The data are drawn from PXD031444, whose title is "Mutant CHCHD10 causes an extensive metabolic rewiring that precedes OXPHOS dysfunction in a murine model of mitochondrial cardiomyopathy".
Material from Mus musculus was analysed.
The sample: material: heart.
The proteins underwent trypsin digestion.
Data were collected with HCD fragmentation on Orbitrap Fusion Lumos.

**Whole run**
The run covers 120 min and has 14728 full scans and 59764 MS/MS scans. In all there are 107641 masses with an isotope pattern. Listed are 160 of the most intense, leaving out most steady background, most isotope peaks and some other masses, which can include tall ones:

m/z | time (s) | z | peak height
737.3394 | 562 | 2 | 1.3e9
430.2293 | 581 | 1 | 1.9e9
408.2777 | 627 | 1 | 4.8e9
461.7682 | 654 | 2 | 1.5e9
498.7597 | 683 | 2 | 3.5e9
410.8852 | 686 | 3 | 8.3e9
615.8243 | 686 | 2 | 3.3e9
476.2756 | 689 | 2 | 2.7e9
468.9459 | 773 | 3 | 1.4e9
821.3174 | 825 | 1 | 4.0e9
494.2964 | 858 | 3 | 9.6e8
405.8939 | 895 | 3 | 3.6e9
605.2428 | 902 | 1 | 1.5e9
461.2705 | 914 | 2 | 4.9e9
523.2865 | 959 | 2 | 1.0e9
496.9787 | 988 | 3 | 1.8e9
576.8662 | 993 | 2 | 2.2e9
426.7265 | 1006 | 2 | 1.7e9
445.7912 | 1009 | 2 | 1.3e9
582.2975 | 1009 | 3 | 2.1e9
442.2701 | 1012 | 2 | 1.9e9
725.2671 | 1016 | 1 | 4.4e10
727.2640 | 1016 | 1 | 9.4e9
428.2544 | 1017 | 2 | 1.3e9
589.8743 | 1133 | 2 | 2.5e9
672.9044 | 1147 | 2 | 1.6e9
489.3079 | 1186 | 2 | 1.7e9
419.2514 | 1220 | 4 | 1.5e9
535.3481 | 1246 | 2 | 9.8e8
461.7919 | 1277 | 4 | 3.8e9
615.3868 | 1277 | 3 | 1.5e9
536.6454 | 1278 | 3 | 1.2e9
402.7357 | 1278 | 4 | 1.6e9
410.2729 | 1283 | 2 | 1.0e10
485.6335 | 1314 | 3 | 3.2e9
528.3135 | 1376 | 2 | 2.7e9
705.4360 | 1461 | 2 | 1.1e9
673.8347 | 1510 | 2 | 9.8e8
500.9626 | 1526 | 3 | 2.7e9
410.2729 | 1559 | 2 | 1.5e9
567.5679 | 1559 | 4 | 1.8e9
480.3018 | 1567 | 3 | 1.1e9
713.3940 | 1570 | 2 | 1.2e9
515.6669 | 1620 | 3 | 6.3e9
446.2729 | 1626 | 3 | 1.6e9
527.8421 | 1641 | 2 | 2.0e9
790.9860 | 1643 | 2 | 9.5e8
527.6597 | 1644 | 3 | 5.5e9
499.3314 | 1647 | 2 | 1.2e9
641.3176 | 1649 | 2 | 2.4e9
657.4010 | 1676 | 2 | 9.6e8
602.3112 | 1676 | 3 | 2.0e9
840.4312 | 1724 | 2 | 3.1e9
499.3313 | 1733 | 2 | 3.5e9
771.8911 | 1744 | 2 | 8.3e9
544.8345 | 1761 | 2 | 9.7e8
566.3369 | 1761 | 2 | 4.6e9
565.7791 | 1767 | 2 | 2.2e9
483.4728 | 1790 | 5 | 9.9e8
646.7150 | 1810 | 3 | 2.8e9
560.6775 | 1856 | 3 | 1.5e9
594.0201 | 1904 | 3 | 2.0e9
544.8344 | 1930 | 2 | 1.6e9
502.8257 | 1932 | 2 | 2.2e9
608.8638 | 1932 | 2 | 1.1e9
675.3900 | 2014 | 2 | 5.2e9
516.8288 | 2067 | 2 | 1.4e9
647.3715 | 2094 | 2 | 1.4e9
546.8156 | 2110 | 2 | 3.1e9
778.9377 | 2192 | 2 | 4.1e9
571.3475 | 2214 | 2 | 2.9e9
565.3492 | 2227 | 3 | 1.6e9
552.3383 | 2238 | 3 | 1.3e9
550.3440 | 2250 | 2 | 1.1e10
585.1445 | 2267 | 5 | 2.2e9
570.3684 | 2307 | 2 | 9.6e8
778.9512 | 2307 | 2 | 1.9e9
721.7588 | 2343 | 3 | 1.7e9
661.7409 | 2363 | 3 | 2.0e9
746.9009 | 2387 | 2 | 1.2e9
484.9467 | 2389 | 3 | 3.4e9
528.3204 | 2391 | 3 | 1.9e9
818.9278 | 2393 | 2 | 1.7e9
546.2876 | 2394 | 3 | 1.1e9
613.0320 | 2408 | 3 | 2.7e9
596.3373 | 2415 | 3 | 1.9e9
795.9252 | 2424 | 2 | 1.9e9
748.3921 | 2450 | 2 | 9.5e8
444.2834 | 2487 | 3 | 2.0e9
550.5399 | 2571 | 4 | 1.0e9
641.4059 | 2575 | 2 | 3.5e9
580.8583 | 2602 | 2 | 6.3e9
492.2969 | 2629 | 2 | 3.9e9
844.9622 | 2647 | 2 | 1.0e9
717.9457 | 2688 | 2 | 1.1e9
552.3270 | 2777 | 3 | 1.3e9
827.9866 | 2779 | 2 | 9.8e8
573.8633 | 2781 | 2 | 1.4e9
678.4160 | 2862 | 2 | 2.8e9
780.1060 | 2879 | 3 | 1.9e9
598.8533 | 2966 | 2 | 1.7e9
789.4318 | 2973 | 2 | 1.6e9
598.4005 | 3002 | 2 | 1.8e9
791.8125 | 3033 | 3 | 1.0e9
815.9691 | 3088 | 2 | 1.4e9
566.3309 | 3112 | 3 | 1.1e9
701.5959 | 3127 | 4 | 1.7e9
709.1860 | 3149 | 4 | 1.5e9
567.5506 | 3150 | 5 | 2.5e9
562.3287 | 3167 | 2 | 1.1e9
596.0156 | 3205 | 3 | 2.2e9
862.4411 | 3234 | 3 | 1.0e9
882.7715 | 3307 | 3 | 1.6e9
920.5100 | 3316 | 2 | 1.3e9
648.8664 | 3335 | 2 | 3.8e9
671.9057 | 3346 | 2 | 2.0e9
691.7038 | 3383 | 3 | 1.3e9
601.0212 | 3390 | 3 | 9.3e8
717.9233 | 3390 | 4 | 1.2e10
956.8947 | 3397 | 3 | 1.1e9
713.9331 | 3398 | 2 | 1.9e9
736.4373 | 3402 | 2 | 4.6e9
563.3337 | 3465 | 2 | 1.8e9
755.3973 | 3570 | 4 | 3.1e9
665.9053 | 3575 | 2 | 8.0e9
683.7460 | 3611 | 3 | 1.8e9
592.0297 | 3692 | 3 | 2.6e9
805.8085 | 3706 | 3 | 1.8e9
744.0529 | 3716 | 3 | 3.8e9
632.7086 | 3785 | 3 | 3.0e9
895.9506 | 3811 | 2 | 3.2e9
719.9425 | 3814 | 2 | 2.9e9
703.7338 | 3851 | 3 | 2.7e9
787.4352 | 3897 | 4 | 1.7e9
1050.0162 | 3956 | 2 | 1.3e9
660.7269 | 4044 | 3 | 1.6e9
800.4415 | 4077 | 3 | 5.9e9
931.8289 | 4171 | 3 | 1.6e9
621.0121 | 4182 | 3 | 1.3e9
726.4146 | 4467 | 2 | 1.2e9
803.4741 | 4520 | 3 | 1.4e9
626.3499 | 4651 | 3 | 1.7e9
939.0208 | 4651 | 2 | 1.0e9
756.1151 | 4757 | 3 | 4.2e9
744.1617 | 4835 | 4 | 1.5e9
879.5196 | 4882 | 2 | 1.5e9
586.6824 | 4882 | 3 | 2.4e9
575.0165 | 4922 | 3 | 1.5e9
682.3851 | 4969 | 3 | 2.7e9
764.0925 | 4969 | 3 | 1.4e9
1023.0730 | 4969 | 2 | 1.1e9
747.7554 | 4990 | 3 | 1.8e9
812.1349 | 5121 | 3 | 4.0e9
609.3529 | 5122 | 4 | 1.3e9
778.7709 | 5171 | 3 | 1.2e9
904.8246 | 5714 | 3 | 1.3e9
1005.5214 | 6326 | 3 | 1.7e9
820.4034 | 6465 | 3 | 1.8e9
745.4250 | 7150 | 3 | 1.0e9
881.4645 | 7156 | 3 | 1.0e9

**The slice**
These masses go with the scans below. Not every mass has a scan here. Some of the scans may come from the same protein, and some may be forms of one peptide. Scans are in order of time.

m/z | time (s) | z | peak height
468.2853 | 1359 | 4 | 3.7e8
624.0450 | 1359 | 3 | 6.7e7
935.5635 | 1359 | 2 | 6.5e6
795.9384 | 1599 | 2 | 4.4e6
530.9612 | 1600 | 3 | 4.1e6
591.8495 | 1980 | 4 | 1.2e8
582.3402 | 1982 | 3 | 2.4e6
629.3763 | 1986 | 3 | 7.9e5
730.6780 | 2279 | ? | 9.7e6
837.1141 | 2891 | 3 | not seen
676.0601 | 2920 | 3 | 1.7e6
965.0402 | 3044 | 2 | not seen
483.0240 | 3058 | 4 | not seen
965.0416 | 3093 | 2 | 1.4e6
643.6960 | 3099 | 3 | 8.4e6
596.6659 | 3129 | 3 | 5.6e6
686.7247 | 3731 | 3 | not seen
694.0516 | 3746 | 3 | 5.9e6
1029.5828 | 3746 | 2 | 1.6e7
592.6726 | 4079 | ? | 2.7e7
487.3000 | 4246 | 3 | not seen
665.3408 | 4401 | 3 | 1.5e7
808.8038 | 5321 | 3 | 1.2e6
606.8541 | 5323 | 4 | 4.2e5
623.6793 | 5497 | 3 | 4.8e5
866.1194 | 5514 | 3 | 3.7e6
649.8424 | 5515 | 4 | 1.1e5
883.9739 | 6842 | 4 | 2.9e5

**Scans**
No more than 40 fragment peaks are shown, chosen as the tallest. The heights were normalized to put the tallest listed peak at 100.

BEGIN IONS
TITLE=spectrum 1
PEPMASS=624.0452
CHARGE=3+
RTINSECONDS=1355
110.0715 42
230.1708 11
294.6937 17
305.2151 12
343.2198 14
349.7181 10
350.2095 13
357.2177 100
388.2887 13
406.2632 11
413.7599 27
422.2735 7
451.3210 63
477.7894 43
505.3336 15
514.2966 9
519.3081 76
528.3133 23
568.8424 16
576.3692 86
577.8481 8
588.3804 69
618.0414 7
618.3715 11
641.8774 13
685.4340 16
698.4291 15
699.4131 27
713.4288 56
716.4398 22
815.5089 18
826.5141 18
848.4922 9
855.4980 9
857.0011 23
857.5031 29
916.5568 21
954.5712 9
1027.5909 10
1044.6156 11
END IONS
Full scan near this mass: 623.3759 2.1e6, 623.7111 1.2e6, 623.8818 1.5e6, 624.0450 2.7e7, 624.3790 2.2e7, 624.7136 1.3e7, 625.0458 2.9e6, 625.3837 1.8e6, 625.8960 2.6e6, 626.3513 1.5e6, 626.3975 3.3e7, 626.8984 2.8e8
Matched peaks:
mz,ion
110.0715,immonium H
294.6937,y_2++
305.2151,cleaved tag
350.2095,y_3-NH3++
357.2177,b_4++
406.2632,b_1
413.7599,b_5++
451.3210,y_1
477.7894,b_6++
505.3336,b_2
514.2966,y_6-NH3++
519.3081,b_7-H2O++
528.3133,b_7++
568.8424,b_8-H2O++
576.3692,b_3
577.8481,b_8++
588.3804,y_2
618.0414,precursor-H2O+++
618.3715,precursor-NH3+++
641.8774,b_9++
685.4340,a_4
698.4291,y_3-H2O
699.4131,y_3-NH3
713.4288,b_4
716.4398,y_3
815.5089,y_4
826.5141,b_5
916.5568,y_5
954.5712,b_6
1027.5909,y_6-NH3
1044.6156,y_6
Sequence: [TMTpro]-TVAHIQTVQHK[TMTpro] (0.99)
From: Long-chain specific acyl-CoA dehydrogenase, mitochondrial (Acadl, P51174)

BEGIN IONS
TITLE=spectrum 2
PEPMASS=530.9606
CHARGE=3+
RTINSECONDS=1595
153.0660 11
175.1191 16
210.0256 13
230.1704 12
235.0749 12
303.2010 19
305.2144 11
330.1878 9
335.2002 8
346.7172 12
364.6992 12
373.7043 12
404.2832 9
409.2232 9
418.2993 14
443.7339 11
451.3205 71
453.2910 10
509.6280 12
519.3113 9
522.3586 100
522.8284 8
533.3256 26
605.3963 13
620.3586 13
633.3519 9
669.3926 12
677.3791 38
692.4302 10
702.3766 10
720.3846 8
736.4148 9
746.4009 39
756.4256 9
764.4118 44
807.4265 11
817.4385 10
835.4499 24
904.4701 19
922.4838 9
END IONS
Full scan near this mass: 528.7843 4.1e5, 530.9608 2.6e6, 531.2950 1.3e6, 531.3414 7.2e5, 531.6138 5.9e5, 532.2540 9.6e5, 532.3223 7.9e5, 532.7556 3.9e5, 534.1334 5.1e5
Matched peaks:
mz,ion
235.0749,int SM[Oxidation]
303.2010,y_3-CH4SO++
305.2144,cleaved tag
335.2002,y_3++
418.2993,b_1
451.3205,y_1
509.6280,precursor-CH4SO+++
522.3586,y_2
533.3256,b_2
605.3963,y_3-CH4SO
620.3586,b_3
669.3926,y_3
677.3791,b_4
692.4302,y_4-CH4SO
736.4148,a_5
746.4009,b_5-H2O
756.4256,y_4
764.4118,b_5
817.4385,b_6-H2O
835.4499,b_6
904.4701,b_7-H2O
922.4838,b_7
Sequence: [TMTpro]-LDSGSASM[Oxidation]AK[TMTpro] (0.99)
From: Long-chain specific acyl-CoA dehydrogenase, mitochondrial (Acadl, P51174)

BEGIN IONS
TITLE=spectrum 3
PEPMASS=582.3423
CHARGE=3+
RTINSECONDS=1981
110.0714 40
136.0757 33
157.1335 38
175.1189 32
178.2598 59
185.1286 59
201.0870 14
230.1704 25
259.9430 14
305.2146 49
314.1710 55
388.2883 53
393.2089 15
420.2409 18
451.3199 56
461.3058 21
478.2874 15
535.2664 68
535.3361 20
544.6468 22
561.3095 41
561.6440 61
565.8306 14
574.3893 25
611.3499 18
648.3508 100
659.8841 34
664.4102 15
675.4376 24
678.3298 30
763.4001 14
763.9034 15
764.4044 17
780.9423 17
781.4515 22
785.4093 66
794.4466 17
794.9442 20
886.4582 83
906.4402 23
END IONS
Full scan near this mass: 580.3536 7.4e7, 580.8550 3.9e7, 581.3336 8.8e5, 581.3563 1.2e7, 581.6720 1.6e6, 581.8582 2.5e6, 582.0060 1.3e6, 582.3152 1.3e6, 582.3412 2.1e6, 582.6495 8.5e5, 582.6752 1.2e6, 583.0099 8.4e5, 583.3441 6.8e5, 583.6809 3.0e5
Matched peaks:
mz,ion
110.0714,immonium H
157.1335,a_2
175.1189,y_1
185.1286,b_2
201.0870,int AE
305.2146,cleaved tag
314.1710,b_3
393.2089,y_6++
535.2664,y_4
544.6468,y_11+++
648.3508,y_5
659.8841,y_8++
675.4376,int ELK[TMTpro]
780.9423,y_10++
785.4093,y_6
886.4582,y_7
Sequence: LAELK[TMTpro]THIC[Carbamidomethyl]VTR (0.99)
From: Long-chain specific acyl-CoA dehydrogenase, mitochondrial (Acadl, P51174)

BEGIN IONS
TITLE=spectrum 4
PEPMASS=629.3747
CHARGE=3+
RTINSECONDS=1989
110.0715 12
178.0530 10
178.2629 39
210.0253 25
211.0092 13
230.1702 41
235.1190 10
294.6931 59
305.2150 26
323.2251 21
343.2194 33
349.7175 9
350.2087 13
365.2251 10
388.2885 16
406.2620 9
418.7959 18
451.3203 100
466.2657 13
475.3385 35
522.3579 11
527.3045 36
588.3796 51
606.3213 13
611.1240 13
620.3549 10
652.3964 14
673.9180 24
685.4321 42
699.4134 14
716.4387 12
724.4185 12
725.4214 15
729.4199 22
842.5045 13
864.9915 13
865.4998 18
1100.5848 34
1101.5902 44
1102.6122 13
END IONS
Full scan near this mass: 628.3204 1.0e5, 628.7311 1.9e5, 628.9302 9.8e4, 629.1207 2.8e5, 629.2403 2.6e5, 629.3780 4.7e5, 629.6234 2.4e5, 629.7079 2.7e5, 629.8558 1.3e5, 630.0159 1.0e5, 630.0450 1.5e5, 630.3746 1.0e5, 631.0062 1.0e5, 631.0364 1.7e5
Against scan 1, this peptide measures about 15.99 Da heavier. Shared peaks include scan 1's b_1, y_1, y_2, y_2++ and y_3. Shifted by that mass: scan 1's b_4 to 729.4199, b_5 to 842.5045.
Matched peaks:
mz,ion
110.0715,immonium H
294.6931,y_2++
305.2150,cleaved tag
350.2087,y_3-NH3++
406.2620,b_1
451.3203,y_1
527.3045,b_7-H2O++
588.3796,y_2
699.4134,y_3-NH3
716.4387,y_3
729.4199,b_4
842.5045,b_5
Sequence: [TMTpro]-TVAH[Oxidation]IQTVQHK[TMTpro] (0.70)
From: Long-chain specific acyl-CoA dehydrogenase, mitochondrial (Acadl, P51174), if the peptide is right

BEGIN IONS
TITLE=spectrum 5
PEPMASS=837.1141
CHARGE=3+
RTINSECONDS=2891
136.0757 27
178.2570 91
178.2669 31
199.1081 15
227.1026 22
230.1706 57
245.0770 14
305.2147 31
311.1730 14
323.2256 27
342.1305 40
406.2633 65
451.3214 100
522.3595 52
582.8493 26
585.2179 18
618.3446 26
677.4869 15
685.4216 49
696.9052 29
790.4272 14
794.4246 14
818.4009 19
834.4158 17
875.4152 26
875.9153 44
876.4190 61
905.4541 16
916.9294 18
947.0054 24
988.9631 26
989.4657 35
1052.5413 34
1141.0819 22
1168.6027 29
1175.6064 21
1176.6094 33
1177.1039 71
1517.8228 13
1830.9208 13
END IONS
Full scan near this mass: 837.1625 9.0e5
Matched peaks:
mz,ion
305.2147,cleaved tag
406.2633,b_1
451.3214,y_1
582.8493,y_7++
618.3446,b_3
677.4869,y_3
696.9052,y_9++
794.4246,y_11-NH3++
834.4158,b_5
905.4541,b_6
916.9294,b_14++
1052.5413,y_16++
Sequence: [TMTpro]-TPDSEAPDVESREDLIK[TMTpro] (0.99)
From: Protein phosphatase 1 regulatory subunit 21 (Ppp1r21, Q3TDD9)

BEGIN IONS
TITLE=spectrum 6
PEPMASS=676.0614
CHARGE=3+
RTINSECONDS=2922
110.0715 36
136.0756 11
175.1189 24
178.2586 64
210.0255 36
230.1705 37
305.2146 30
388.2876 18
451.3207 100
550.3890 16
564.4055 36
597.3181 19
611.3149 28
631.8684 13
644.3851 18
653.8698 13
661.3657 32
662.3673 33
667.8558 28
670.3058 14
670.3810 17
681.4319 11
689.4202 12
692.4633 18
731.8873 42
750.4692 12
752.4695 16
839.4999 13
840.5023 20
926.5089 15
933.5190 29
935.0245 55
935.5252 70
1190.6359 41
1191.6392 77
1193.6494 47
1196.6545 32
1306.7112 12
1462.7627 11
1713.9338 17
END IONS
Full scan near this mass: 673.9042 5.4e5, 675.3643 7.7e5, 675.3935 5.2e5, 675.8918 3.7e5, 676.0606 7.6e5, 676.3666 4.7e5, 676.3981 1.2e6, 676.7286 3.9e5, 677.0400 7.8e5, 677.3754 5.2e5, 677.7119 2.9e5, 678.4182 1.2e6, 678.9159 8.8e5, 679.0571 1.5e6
Matched peaks:
mz,ion
305.2146,cleaved tag
451.3207,y_1
564.4055,y_2
611.3149,b_7++
667.8558,b_8++
670.3810,precursor-NH3+++
692.4633,y_3
731.8873,b_9++
1462.7627,b_9
Sequence: [TMTpro]-LRTEEC[Carbamidomethyl]QLQLK[TMTpro] (0.98)
From: Protein phosphatase 1 regulatory subunit 21 (Ppp1r21, Q3TDD9)

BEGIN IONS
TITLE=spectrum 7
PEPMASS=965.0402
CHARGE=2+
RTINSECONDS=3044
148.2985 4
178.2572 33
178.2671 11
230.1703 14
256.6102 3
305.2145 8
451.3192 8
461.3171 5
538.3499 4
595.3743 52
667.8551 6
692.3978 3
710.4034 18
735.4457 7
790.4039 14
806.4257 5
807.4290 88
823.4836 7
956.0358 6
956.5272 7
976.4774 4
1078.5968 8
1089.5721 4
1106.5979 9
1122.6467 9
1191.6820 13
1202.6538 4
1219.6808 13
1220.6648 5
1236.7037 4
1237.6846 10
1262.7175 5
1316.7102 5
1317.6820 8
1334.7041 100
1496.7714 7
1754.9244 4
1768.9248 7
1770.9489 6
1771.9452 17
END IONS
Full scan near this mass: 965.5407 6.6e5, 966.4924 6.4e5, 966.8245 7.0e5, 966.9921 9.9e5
Matched peaks:
mz,ion
305.2145,cleaved tag
451.3192,y_1
461.3171,b_1
538.3499,y_2
595.3743,y_3
667.8551,b_9++
692.3978,b_4
710.4034,y_4
790.4039,b_5-NH3
807.4290,b_5
823.4836,y_5
956.0358,precursor-H2O++
956.5272,precursor-NH3++
976.4774,b_6-NH3
1078.5968,a_7
1089.5721,b_7-NH3
1106.5979,b_7
1122.6467,y_7
1191.6820,a_8
1202.6538,b_8-NH3
1219.6808,b_8
1220.6648,y_8-NH3
1237.6846,y_8
1316.7102,b_9-H2O
1317.6820,b_9-NH3
1334.7041,b_9
Sequence: [TMTpro]-RSGSDWILN[Deamidated]GSK[TMTpro] (0.99)
From: Long-chain specific acyl-CoA dehydrogenase, mitochondrial (Acadl, P51174)

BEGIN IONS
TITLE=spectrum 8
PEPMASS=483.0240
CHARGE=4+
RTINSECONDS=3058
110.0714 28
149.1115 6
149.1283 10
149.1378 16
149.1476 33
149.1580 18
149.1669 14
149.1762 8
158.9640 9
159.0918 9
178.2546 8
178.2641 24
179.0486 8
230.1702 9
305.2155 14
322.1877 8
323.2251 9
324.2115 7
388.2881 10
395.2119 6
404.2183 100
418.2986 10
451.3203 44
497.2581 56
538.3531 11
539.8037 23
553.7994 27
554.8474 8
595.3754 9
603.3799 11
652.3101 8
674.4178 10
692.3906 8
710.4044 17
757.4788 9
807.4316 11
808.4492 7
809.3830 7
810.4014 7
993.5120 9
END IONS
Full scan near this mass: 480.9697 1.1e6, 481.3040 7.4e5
The same neutral mass as scan 7, at another charge and at about the same time. Recurring here: that scan's b_5, y_1, y_2, y_3 and y_4.
Matched peaks:
mz,ion
159.0918,immonium W
305.2155,cleaved tag
395.2119,b_5-H2O++
404.2183,b_5++
451.3203,y_1
497.2581,b_6++
538.3531,y_2
553.7994,b_7++
595.3754,y_3
692.3906,y_4-H2O
710.4044,y_4
807.4316,b_5
993.5120,b_6
Sequence: [TMTpro]-RSGSDWILN[Deamidated]GSK[TMTpro] (0.90)
From: Long-chain specific acyl-CoA dehydrogenase, mitochondrial (Acadl, P51174)

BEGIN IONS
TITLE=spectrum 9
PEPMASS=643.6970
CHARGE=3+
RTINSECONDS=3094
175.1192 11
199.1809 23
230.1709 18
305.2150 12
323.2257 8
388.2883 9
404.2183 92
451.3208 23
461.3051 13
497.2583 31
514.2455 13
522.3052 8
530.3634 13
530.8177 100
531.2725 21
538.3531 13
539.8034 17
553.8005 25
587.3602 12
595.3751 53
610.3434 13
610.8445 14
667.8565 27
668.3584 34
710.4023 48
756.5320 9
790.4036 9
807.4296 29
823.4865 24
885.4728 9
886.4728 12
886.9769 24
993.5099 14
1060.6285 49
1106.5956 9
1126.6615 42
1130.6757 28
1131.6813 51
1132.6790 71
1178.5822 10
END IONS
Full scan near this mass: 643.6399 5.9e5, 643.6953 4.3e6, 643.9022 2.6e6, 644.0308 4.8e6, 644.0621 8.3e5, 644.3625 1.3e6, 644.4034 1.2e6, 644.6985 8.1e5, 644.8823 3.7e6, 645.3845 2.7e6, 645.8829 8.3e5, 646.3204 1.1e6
The same neutral mass as scan 8, at another charge. Shared peaks include that scan's b_5++, b_6, b_6++, b_7++, y_1, y_2, y_3 and y_4.
Matched peaks:
mz,ion
305.2150,cleaved tag
404.2183,b_5++
451.3208,y_1
497.2583,b_6++
538.3531,y_2
553.8005,b_7++
587.3602,b_3-H2O
595.3751,y_3
610.3434,b_8++
610.8445,b_8++ isotope
667.8565,b_9++
668.3584,b_9++ isotope
710.4023,y_4
790.4036,b_5-NH3
807.4296,b_5
823.4865,y_5
993.5099,b_6
1106.5956,b_7
Sequence: [TMTpro]-RSGSDWILN[Deamidated]GSK[TMTpro] (0.99)
From: Long-chain specific acyl-CoA dehydrogenase, mitochondrial (Acadl, P51174)

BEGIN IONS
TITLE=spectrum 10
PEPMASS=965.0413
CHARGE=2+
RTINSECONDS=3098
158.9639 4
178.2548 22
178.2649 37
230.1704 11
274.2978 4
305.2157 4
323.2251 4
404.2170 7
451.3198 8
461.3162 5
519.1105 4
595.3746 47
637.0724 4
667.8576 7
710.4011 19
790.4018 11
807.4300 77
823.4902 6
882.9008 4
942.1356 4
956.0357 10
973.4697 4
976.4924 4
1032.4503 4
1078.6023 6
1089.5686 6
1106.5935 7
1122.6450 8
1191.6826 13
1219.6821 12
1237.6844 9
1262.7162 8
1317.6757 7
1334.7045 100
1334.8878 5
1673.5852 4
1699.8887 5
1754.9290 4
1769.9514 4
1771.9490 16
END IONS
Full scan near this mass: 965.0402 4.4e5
The same neutral mass as scan 9, at another charge and at about the same time. The peaks in common include scan 9's b_5, b_7, b_9++, y_1, y_3, y_4 and y_5.
Matched peaks:
mz,ion
305.2157,cleaved tag
451.3198,y_1
461.3162,b_1
595.3746,y_3
667.8576,b_9++
710.4011,y_4
790.4018,b_5-NH3
807.4300,b_5
823.4902,y_5
956.0357,precursor-H2O++
976.4924,b_6-NH3
1078.6023,a_7
1089.5686,b_7-NH3
1106.5935,b_7
1122.6450,y_7
1191.6826,a_8
1219.6821,b_8
1237.6844,y_8
1317.6757,b_9-NH3
1334.7045,b_9
Sequence: [TMTpro]-RSGSDWILN[Deamidated]GSK[TMTpro] (0.99)
From: Long-chain specific acyl-CoA dehydrogenase, mitochondrial (Acadl, P51174)

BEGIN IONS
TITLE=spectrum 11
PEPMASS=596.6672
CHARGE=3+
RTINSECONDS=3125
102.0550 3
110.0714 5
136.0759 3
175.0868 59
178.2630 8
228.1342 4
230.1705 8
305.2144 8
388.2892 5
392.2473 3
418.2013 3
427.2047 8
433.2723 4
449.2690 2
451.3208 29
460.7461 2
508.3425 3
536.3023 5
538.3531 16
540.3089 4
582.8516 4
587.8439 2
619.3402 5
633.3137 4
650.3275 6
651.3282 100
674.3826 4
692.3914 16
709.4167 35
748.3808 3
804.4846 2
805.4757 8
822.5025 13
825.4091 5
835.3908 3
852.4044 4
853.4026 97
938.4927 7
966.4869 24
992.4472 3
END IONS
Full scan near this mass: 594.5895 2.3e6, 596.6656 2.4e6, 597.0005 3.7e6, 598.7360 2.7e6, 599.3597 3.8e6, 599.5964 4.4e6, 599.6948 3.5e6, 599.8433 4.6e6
Matched peaks:
mz,ion
228.1342,int LN
305.2144,cleaved tag
392.2473,b_1
449.2690,b_2
451.3208,y_1
536.3023,b_3
538.3531,y_2
633.3137,b_4-H2O
651.3282,b_4
692.3914,y_4-NH3
709.4167,y_4
804.4846,y_5-H2O
805.4757,y_5-NH3
822.5025,y_5
825.4091,a_5
835.3908,b_5-H2O
853.4026,b_5
938.4927,a_6
966.4869,b_6
Sequence: [TMTpro]-SGSDW[Oxidation]ILNGSK[TMTpro] (0.90)
From: Long-chain specific acyl-CoA dehydrogenase, mitochondrial (Acadl, P51174)

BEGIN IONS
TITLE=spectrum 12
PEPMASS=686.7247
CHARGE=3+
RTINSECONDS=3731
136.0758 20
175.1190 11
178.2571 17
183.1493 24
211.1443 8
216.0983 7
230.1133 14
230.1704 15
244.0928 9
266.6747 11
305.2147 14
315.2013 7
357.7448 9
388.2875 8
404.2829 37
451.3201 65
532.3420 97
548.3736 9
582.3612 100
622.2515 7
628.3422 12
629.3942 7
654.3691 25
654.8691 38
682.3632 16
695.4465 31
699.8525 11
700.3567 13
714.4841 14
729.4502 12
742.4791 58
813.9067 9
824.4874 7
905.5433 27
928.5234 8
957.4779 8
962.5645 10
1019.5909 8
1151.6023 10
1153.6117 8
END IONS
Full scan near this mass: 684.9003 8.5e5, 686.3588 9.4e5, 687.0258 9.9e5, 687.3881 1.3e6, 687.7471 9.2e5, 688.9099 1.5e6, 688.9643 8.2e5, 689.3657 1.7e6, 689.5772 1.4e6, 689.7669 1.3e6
Matched peaks:
mz,ion
136.0758,immonium Y
183.1493,int PI-CO
211.1443,int PI
216.0983,int TN
244.0928,int NE
305.2147,cleaved tag
404.2829,b_1
451.3201,y_1
532.3420,b_2
582.3612,y_2
629.3942,b_3
695.4465,y_3
714.4841,a_4
742.4791,b_4
824.4874,y_4
905.5433,b_5
962.5645,b_6
1019.5909,b_7
1153.6117,y_8
Sequence: [TMTpro]-VQPIYGGTNEIMK[TMTpro] (0.99)
From: Long-chain specific acyl-CoA dehydrogenase, mitochondrial (Acadl, P51174)

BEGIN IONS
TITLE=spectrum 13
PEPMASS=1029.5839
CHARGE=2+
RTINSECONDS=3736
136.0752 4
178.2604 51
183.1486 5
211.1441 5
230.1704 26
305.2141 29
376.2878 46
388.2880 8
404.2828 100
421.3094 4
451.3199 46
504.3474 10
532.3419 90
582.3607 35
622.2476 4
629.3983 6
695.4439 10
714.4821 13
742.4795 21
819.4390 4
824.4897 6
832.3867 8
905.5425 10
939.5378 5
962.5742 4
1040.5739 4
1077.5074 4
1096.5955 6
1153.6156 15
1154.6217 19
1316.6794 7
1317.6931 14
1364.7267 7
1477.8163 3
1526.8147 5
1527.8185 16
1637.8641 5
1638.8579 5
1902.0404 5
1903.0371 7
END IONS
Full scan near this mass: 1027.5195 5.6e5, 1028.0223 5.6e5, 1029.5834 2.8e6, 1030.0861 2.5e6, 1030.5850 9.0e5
The same neutral mass as scan 12, in a different charge state and at about the same time. Recurring here: scan 12's b_4, b_5, b_6, y_1, y_2, y_3, y_4 and y_8.
Matched peaks:
mz,ion
136.0752,immonium Y
183.1486,int PI-CO
211.1441,int PI
305.2141,cleaved tag
376.2878,a_1
404.2828,b_1
451.3199,y_1
504.3474,a_2
532.3419,b_2
582.3607,y_2
629.3983,b_3
695.4439,y_3
714.4821,a_4
742.4795,b_4
819.4390,y_12-NH3++
824.4897,y_4
905.5425,b_5
962.5742,b_6
1096.5955,y_7
1153.6156,y_8
1154.6217,y_8 isotope
1316.6794,y_9
1526.8147,y_11
1637.8641,y_12-NH3
1638.8579,y_12-NH3 isotope
Sequence: [TMTpro]-VQPIYGGTNEIMK[TMTpro] (0.99)
From: Long-chain specific acyl-CoA dehydrogenase, mitochondrial (Acadl, P51174)

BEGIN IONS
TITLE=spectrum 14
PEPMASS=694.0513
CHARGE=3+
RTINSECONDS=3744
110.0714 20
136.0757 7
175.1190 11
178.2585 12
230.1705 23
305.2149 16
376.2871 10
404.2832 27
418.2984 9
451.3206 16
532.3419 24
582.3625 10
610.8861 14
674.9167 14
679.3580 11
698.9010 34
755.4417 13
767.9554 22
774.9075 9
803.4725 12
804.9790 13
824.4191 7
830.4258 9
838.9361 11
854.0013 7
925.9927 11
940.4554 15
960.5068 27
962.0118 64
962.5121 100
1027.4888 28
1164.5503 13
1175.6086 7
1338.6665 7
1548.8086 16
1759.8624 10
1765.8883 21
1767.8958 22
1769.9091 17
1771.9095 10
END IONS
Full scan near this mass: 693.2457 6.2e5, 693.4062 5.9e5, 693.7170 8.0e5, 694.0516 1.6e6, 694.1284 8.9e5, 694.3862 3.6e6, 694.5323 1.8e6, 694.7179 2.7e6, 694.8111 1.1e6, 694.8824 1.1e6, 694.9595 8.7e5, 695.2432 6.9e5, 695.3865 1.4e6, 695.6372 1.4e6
Against scan 13, the neutral mass is about 21.98 Da heavier. The peaks in common include scan 13's b_1, b_2, y_1 and y_2. Moved by the same mass: that scan's y_8 to 1175.6086, y_9 to 1338.6665, y_11 to 1548.8086.
Matched peaks:
mz,ion
136.0757,immonium Y
305.2149,cleaved tag
376.2871,a_1
404.2832,b_1
451.3206,y_1
532.3419,b_2
582.3625,y_2
774.9075,y_11++
830.4258,y_12-NH3++
838.9361,y_12++
960.5068,y_5
1175.6086,y_8
1338.6665,y_9
1548.8086,y_11
Sequence: [TMTpro]-VQPIYGGTNEIMK[TMTpro] plus a sodium ion in place of a proton (+21.982 Da), site not determined (0.90)
From: Long-chain specific acyl-CoA dehydrogenase, mitochondrial (Acadl, P51174)

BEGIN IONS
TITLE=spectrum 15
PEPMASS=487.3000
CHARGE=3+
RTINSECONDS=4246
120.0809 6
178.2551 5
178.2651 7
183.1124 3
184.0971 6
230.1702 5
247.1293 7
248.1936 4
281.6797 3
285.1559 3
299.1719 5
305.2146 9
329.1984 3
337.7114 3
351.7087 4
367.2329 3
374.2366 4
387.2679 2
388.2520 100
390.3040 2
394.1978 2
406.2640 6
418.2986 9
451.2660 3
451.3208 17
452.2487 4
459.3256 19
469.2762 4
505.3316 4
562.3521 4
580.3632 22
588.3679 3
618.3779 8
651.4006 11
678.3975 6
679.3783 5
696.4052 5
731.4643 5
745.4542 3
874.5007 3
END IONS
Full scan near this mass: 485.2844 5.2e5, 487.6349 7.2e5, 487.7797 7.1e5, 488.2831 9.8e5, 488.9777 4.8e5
Matched peaks:
mz,ion
281.6797,y_2-H2O++
285.1559,int GIN
299.1719,b_3
305.2146,cleaved tag
374.2366,y_4-NH3++
451.2660,b_5-H2O
451.3208,y_1
452.2487,b_5-NH3
469.2762,b_5
562.3521,y_2-H2O
580.3632,y_2
651.4006,y_3
678.3975,b_7-H2O
679.3783,b_7-NH3
696.4052,b_7
Sequence: QGLLGINIAEK[TMTpro] (0.99)
From: Long-chain specific acyl-CoA dehydrogenase, mitochondrial (Acadl, P51174)

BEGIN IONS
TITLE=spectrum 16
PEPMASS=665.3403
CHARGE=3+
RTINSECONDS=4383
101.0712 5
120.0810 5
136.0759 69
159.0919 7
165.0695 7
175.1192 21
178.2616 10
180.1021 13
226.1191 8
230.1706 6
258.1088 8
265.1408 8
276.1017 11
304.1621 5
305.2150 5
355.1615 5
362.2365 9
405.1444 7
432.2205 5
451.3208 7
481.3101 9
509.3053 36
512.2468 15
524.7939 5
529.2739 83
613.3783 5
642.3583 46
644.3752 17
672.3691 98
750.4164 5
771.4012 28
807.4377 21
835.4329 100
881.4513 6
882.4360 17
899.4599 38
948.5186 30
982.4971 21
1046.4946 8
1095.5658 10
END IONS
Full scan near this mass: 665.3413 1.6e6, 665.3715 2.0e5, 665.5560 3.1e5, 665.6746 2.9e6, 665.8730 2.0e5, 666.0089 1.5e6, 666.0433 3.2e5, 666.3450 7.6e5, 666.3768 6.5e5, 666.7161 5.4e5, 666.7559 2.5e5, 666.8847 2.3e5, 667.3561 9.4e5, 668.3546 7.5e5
Matched peaks:
mz,ion
101.0712,immonium Q
120.0810,immonium F
136.0759,immonium Y
175.1192,y_1
226.1191,int PQ
258.1088,int QE
265.1408,y_4++
276.1017,int M[Oxidation]Q
304.1621,y_2
305.2150,cleaved tag
355.1615,int PQE
362.2365,b_1
405.1444,int M[Oxidation]QE
432.2205,y_3
481.3101,a_2
509.3053,b_2
512.2468,y_4-NH3
529.2739,y_4
642.3583,y_5
644.3752,a_3
672.3691,b_3
771.4012,y_6
807.4377,a_4
835.4329,b_4
881.4513,y_7-H2O
882.4360,y_7-NH3
899.4599,y_7
948.5186,b_5
982.4971,y_8-CH4SO
1046.4946,y_8
Sequence: [TMTpro]-GFYYLM[Oxidation]QELPQER (0.99)
From: Long-chain specific acyl-CoA dehydrogenase, mitochondrial (Acadl, P51174)

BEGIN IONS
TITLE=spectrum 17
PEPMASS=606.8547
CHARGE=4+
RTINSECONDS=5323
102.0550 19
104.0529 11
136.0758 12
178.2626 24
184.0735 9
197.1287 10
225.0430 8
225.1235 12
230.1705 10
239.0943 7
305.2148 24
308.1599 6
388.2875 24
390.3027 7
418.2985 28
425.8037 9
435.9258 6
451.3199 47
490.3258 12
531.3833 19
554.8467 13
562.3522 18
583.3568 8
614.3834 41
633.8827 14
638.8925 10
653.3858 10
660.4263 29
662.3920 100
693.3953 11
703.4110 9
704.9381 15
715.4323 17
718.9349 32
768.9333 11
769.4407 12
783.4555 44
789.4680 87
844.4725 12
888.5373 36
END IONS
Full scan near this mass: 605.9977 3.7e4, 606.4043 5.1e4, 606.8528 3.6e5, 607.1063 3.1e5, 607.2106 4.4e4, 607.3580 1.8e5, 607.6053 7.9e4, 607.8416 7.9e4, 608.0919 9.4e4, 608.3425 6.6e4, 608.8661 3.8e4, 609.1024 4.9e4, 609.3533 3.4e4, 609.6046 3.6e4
Matched peaks:
mz,ion
102.0550,immonium E
104.0529,immonium M
136.0758,immonium Y
305.2148,cleaved tag
390.3027,a_1
418.2985,b_1
451.3199,y_1
531.3833,b_2
562.3522,int EK[TMTpro]
614.3834,y_2
638.8925,y_5++
660.4263,b_3
693.3953,int MEK[TMTpro]
703.4110,y_6++
715.4323,y_3
768.9333,y_7++
769.4407,y_7++ isotope
789.4680,b_4
844.4725,y_4
888.5373,b_5
Sequence: [TMTpro]-ILEEVMEK[TMTpro]ETYK[TMTpro] (0.99)
From: Endoplasmic reticulum junction formation protein lunapark (Lnpk, Q7TQ95)

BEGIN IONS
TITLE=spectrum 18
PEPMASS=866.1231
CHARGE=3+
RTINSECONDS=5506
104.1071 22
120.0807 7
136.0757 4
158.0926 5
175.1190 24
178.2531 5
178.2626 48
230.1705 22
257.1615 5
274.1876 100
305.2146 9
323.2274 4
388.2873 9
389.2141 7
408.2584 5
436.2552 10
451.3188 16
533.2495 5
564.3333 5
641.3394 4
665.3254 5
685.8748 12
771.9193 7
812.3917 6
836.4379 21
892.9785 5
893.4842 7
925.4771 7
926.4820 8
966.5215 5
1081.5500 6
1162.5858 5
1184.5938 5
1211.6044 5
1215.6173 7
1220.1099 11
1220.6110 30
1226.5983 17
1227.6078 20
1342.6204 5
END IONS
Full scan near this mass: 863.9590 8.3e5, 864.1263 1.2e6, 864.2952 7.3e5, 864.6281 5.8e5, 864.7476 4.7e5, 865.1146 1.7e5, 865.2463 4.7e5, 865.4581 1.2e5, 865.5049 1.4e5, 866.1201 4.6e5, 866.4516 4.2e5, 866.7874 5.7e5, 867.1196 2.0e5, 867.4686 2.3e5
Matched peaks:
mz,ion
120.0807,immonium F
158.0926,y_1-NH3
175.1190,y_1
257.1615,y_2-NH3
274.1876,y_2
305.2146,cleaved tag
389.2141,y_3
408.2584,a_1
436.2552,b_1
564.3333,b_5++
665.3254,y_5
685.8748,b_7++
771.9193,b_9++
812.3917,y_6
836.4379,b_10++
892.9785,b_11++
893.4842,b_11++ isotope
925.4771,y_7
926.4820,y_7 isotope
966.5215,b_12++
1226.5983,y_10
1227.6078,y_10 isotope
Sequence: [TMTpro]-MGMK[TMTpro]AQDTAELFFEDVR (0.99)
From: Long-chain specific acyl-CoA dehydrogenase, mitochondrial (Acadl, P51174)

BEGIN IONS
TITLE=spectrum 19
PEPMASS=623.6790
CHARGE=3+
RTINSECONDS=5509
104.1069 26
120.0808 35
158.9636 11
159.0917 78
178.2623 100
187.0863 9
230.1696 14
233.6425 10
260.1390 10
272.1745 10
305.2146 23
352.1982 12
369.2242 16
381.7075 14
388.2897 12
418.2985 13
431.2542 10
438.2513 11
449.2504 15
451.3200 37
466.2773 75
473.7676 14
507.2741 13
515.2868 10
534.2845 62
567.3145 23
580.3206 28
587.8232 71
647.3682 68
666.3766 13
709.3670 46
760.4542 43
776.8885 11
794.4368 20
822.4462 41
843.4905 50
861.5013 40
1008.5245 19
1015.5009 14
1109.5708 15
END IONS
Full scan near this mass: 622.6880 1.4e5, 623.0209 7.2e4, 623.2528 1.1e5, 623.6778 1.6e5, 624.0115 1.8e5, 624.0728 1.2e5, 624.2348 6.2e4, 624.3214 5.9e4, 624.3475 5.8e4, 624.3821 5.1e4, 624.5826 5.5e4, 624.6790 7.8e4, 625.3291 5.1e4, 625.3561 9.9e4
Matched peaks:
mz,ion
159.0917,immonium W
233.6425,y_4++
272.1745,y_2
305.2146,cleaved tag
352.1982,y_3-NH3
369.2242,y_3
449.2504,y_4-NH3
466.2773,y_4
534.2845,b_2
580.3206,y_5
647.3682,b_3
709.3670,y_6
760.4542,b_4
822.4462,y_7
843.4905,b_5-H2O
861.5013,b_5
1008.5245,y_8
1109.5708,y_9
Sequence: [TMTpro]-NDLLTWIENPPPR (0.99)
From: Angiotensinogen (Agt, P11859)

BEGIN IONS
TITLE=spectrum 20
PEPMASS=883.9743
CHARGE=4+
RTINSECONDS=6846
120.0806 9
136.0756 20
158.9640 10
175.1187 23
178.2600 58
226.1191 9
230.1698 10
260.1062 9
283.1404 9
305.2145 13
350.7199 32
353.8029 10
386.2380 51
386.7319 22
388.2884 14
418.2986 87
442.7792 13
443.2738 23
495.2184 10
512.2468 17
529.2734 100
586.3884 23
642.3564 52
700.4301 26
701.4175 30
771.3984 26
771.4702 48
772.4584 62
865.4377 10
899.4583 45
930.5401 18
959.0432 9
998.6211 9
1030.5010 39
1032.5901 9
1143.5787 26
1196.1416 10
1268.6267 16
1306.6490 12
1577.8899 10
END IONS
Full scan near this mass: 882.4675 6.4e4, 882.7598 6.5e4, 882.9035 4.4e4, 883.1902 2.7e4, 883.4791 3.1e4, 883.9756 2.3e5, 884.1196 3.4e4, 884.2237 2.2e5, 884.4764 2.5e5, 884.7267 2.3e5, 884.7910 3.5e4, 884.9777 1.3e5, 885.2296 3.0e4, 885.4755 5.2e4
Against scan 16, this peptide measures about 1538.87 Da heavier. Shared peaks include scan 16's y_1, y_4, y_5, y_6 and y_7.
Matched peaks:
mz,ion
120.0806,immonium F
136.0756,immonium Y
175.1187,y_1
226.1191,int PQ
260.1062,int MQ
283.1404,int PAN
305.2145,cleaved tag
418.2986,b_1
512.2468,y_4-NH3
529.2734,y_4
586.3884,b_3
642.3564,y_5
700.4301,b_4
771.3984,y_6
771.4702,b_5
899.4583,y_7
930.5401,b_12++
959.0432,b_13++
1030.5010,y_8
1032.5901,b_14++
1143.5787,y_9
1268.6267,y_18++
1306.6490,y_10
Sequence: [TMTpro]-LPANALLGEEN[Deamidated]K[TMTpro]GFYYLMQELPQER (0.80)
From: Long-chain specific acyl-CoA dehydrogenase, mitochondrial (Acadl, P51174), if the peptide is right

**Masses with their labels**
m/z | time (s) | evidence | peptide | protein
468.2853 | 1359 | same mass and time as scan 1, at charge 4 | [TMTpro]-TVAHIQTVQHK[TMTpro] | Acadl
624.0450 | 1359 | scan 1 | [TMTpro]-TVAHIQTVQHK[TMTpro] | Acadl
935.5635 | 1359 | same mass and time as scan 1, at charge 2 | [TMTpro]-TVAHIQTVQHK[TMTpro] | Acadl
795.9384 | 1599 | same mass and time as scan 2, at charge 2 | [TMTpro]-LDSGSASM[Oxidation]AK[TMTpro] | Acadl
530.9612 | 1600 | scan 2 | [TMTpro]-LDSGSASM[Oxidation]AK[TMTpro] | Acadl
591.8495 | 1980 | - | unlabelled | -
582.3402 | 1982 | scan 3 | LAELK[TMTpro]THIC[Carbamidomethyl]VTR | Acadl
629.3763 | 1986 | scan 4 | [TMTpro]-TVAH[Oxidation]IQTVQHK[TMTpro] (uncertain) | Acadl, if the peptide is right
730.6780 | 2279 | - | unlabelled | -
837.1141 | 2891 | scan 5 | [TMTpro]-TPDSEAPDVESREDLIK[TMTpro] | Ppp1r21
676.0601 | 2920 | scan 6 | [TMTpro]-LRTEEC[Carbamidomethyl]QLQLK[TMTpro] | Ppp1r21
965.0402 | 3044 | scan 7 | [TMTpro]-RSGSDWILN[Deamidated]GSK[TMTpro] | Acadl
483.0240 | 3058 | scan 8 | [TMTpro]-RSGSDWILN[Deamidated]GSK[TMTpro] | Acadl
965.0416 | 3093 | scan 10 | [TMTpro]-RSGSDWILN[Deamidated]GSK[TMTpro] | Acadl
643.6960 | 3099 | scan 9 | [TMTpro]-RSGSDWILN[Deamidated]GSK[TMTpro] | Acadl
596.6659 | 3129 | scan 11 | [TMTpro]-SGSDW[Oxidation]ILNGSK[TMTpro] | Acadl
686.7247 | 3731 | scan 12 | [TMTpro]-VQPIYGGTNEIMK[TMTpro] | Acadl
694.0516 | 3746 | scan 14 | [TMTpro]-VQPIYGGTNEIMK[TMTpro] with a sodium ion in place of a proton (+21.982 Da); the site is not settled | Acadl
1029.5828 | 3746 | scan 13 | [TMTpro]-VQPIYGGTNEIMK[TMTpro] | Acadl
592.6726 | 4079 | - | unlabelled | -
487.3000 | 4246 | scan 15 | QGLLGINIAEK[TMTpro] | Acadl
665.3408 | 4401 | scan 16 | [TMTpro]-GFYYLM[Oxidation]QELPQER | Acadl
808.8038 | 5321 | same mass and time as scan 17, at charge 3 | [TMTpro]-ILEEVMEK[TMTpro]ETYK[TMTpro] | Lnpk
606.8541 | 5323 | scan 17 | [TMTpro]-ILEEVMEK[TMTpro]ETYK[TMTpro] | Lnpk
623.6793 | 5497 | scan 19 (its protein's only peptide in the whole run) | [TMTpro]-NDLLTWIENPPPR | Agt (rests on one peptide)
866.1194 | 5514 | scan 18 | [TMTpro]-MGMK[TMTpro]AQDTAELFFEDVR | Acadl
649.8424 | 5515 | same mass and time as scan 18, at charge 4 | [TMTpro]-MGMK[TMTpro]AQDTAELFFEDVR | Acadl
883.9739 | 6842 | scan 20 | [TMTpro]-LPANALLGEEN[Deamidated]K[TMTpro]GFYYLMQELPQER (uncertain) | Acadl, if the peptide is right

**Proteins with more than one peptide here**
- Scans 1, 2, 3, 7, 8, 9, 10, 11, 12, 13, 14, 15, 16 and 18: 9 peptides of Long-chain specific acyl-CoA dehydrogenase, mitochondrial (Acadl, P51174). These scans cover residues 96-106, 190-201, 251-267, 280-292, 323-345, 360-369 and 407-419 of its 430 residues. Scans 4 and 20 may belong here too.
- Scans 5 and 6: 2 peptides of Protein phosphatase 1 regulatory subunit 21 (Ppp1r21, Q3TDD9). These scans cover residues 195-205 and 652-668 of its 780 residues.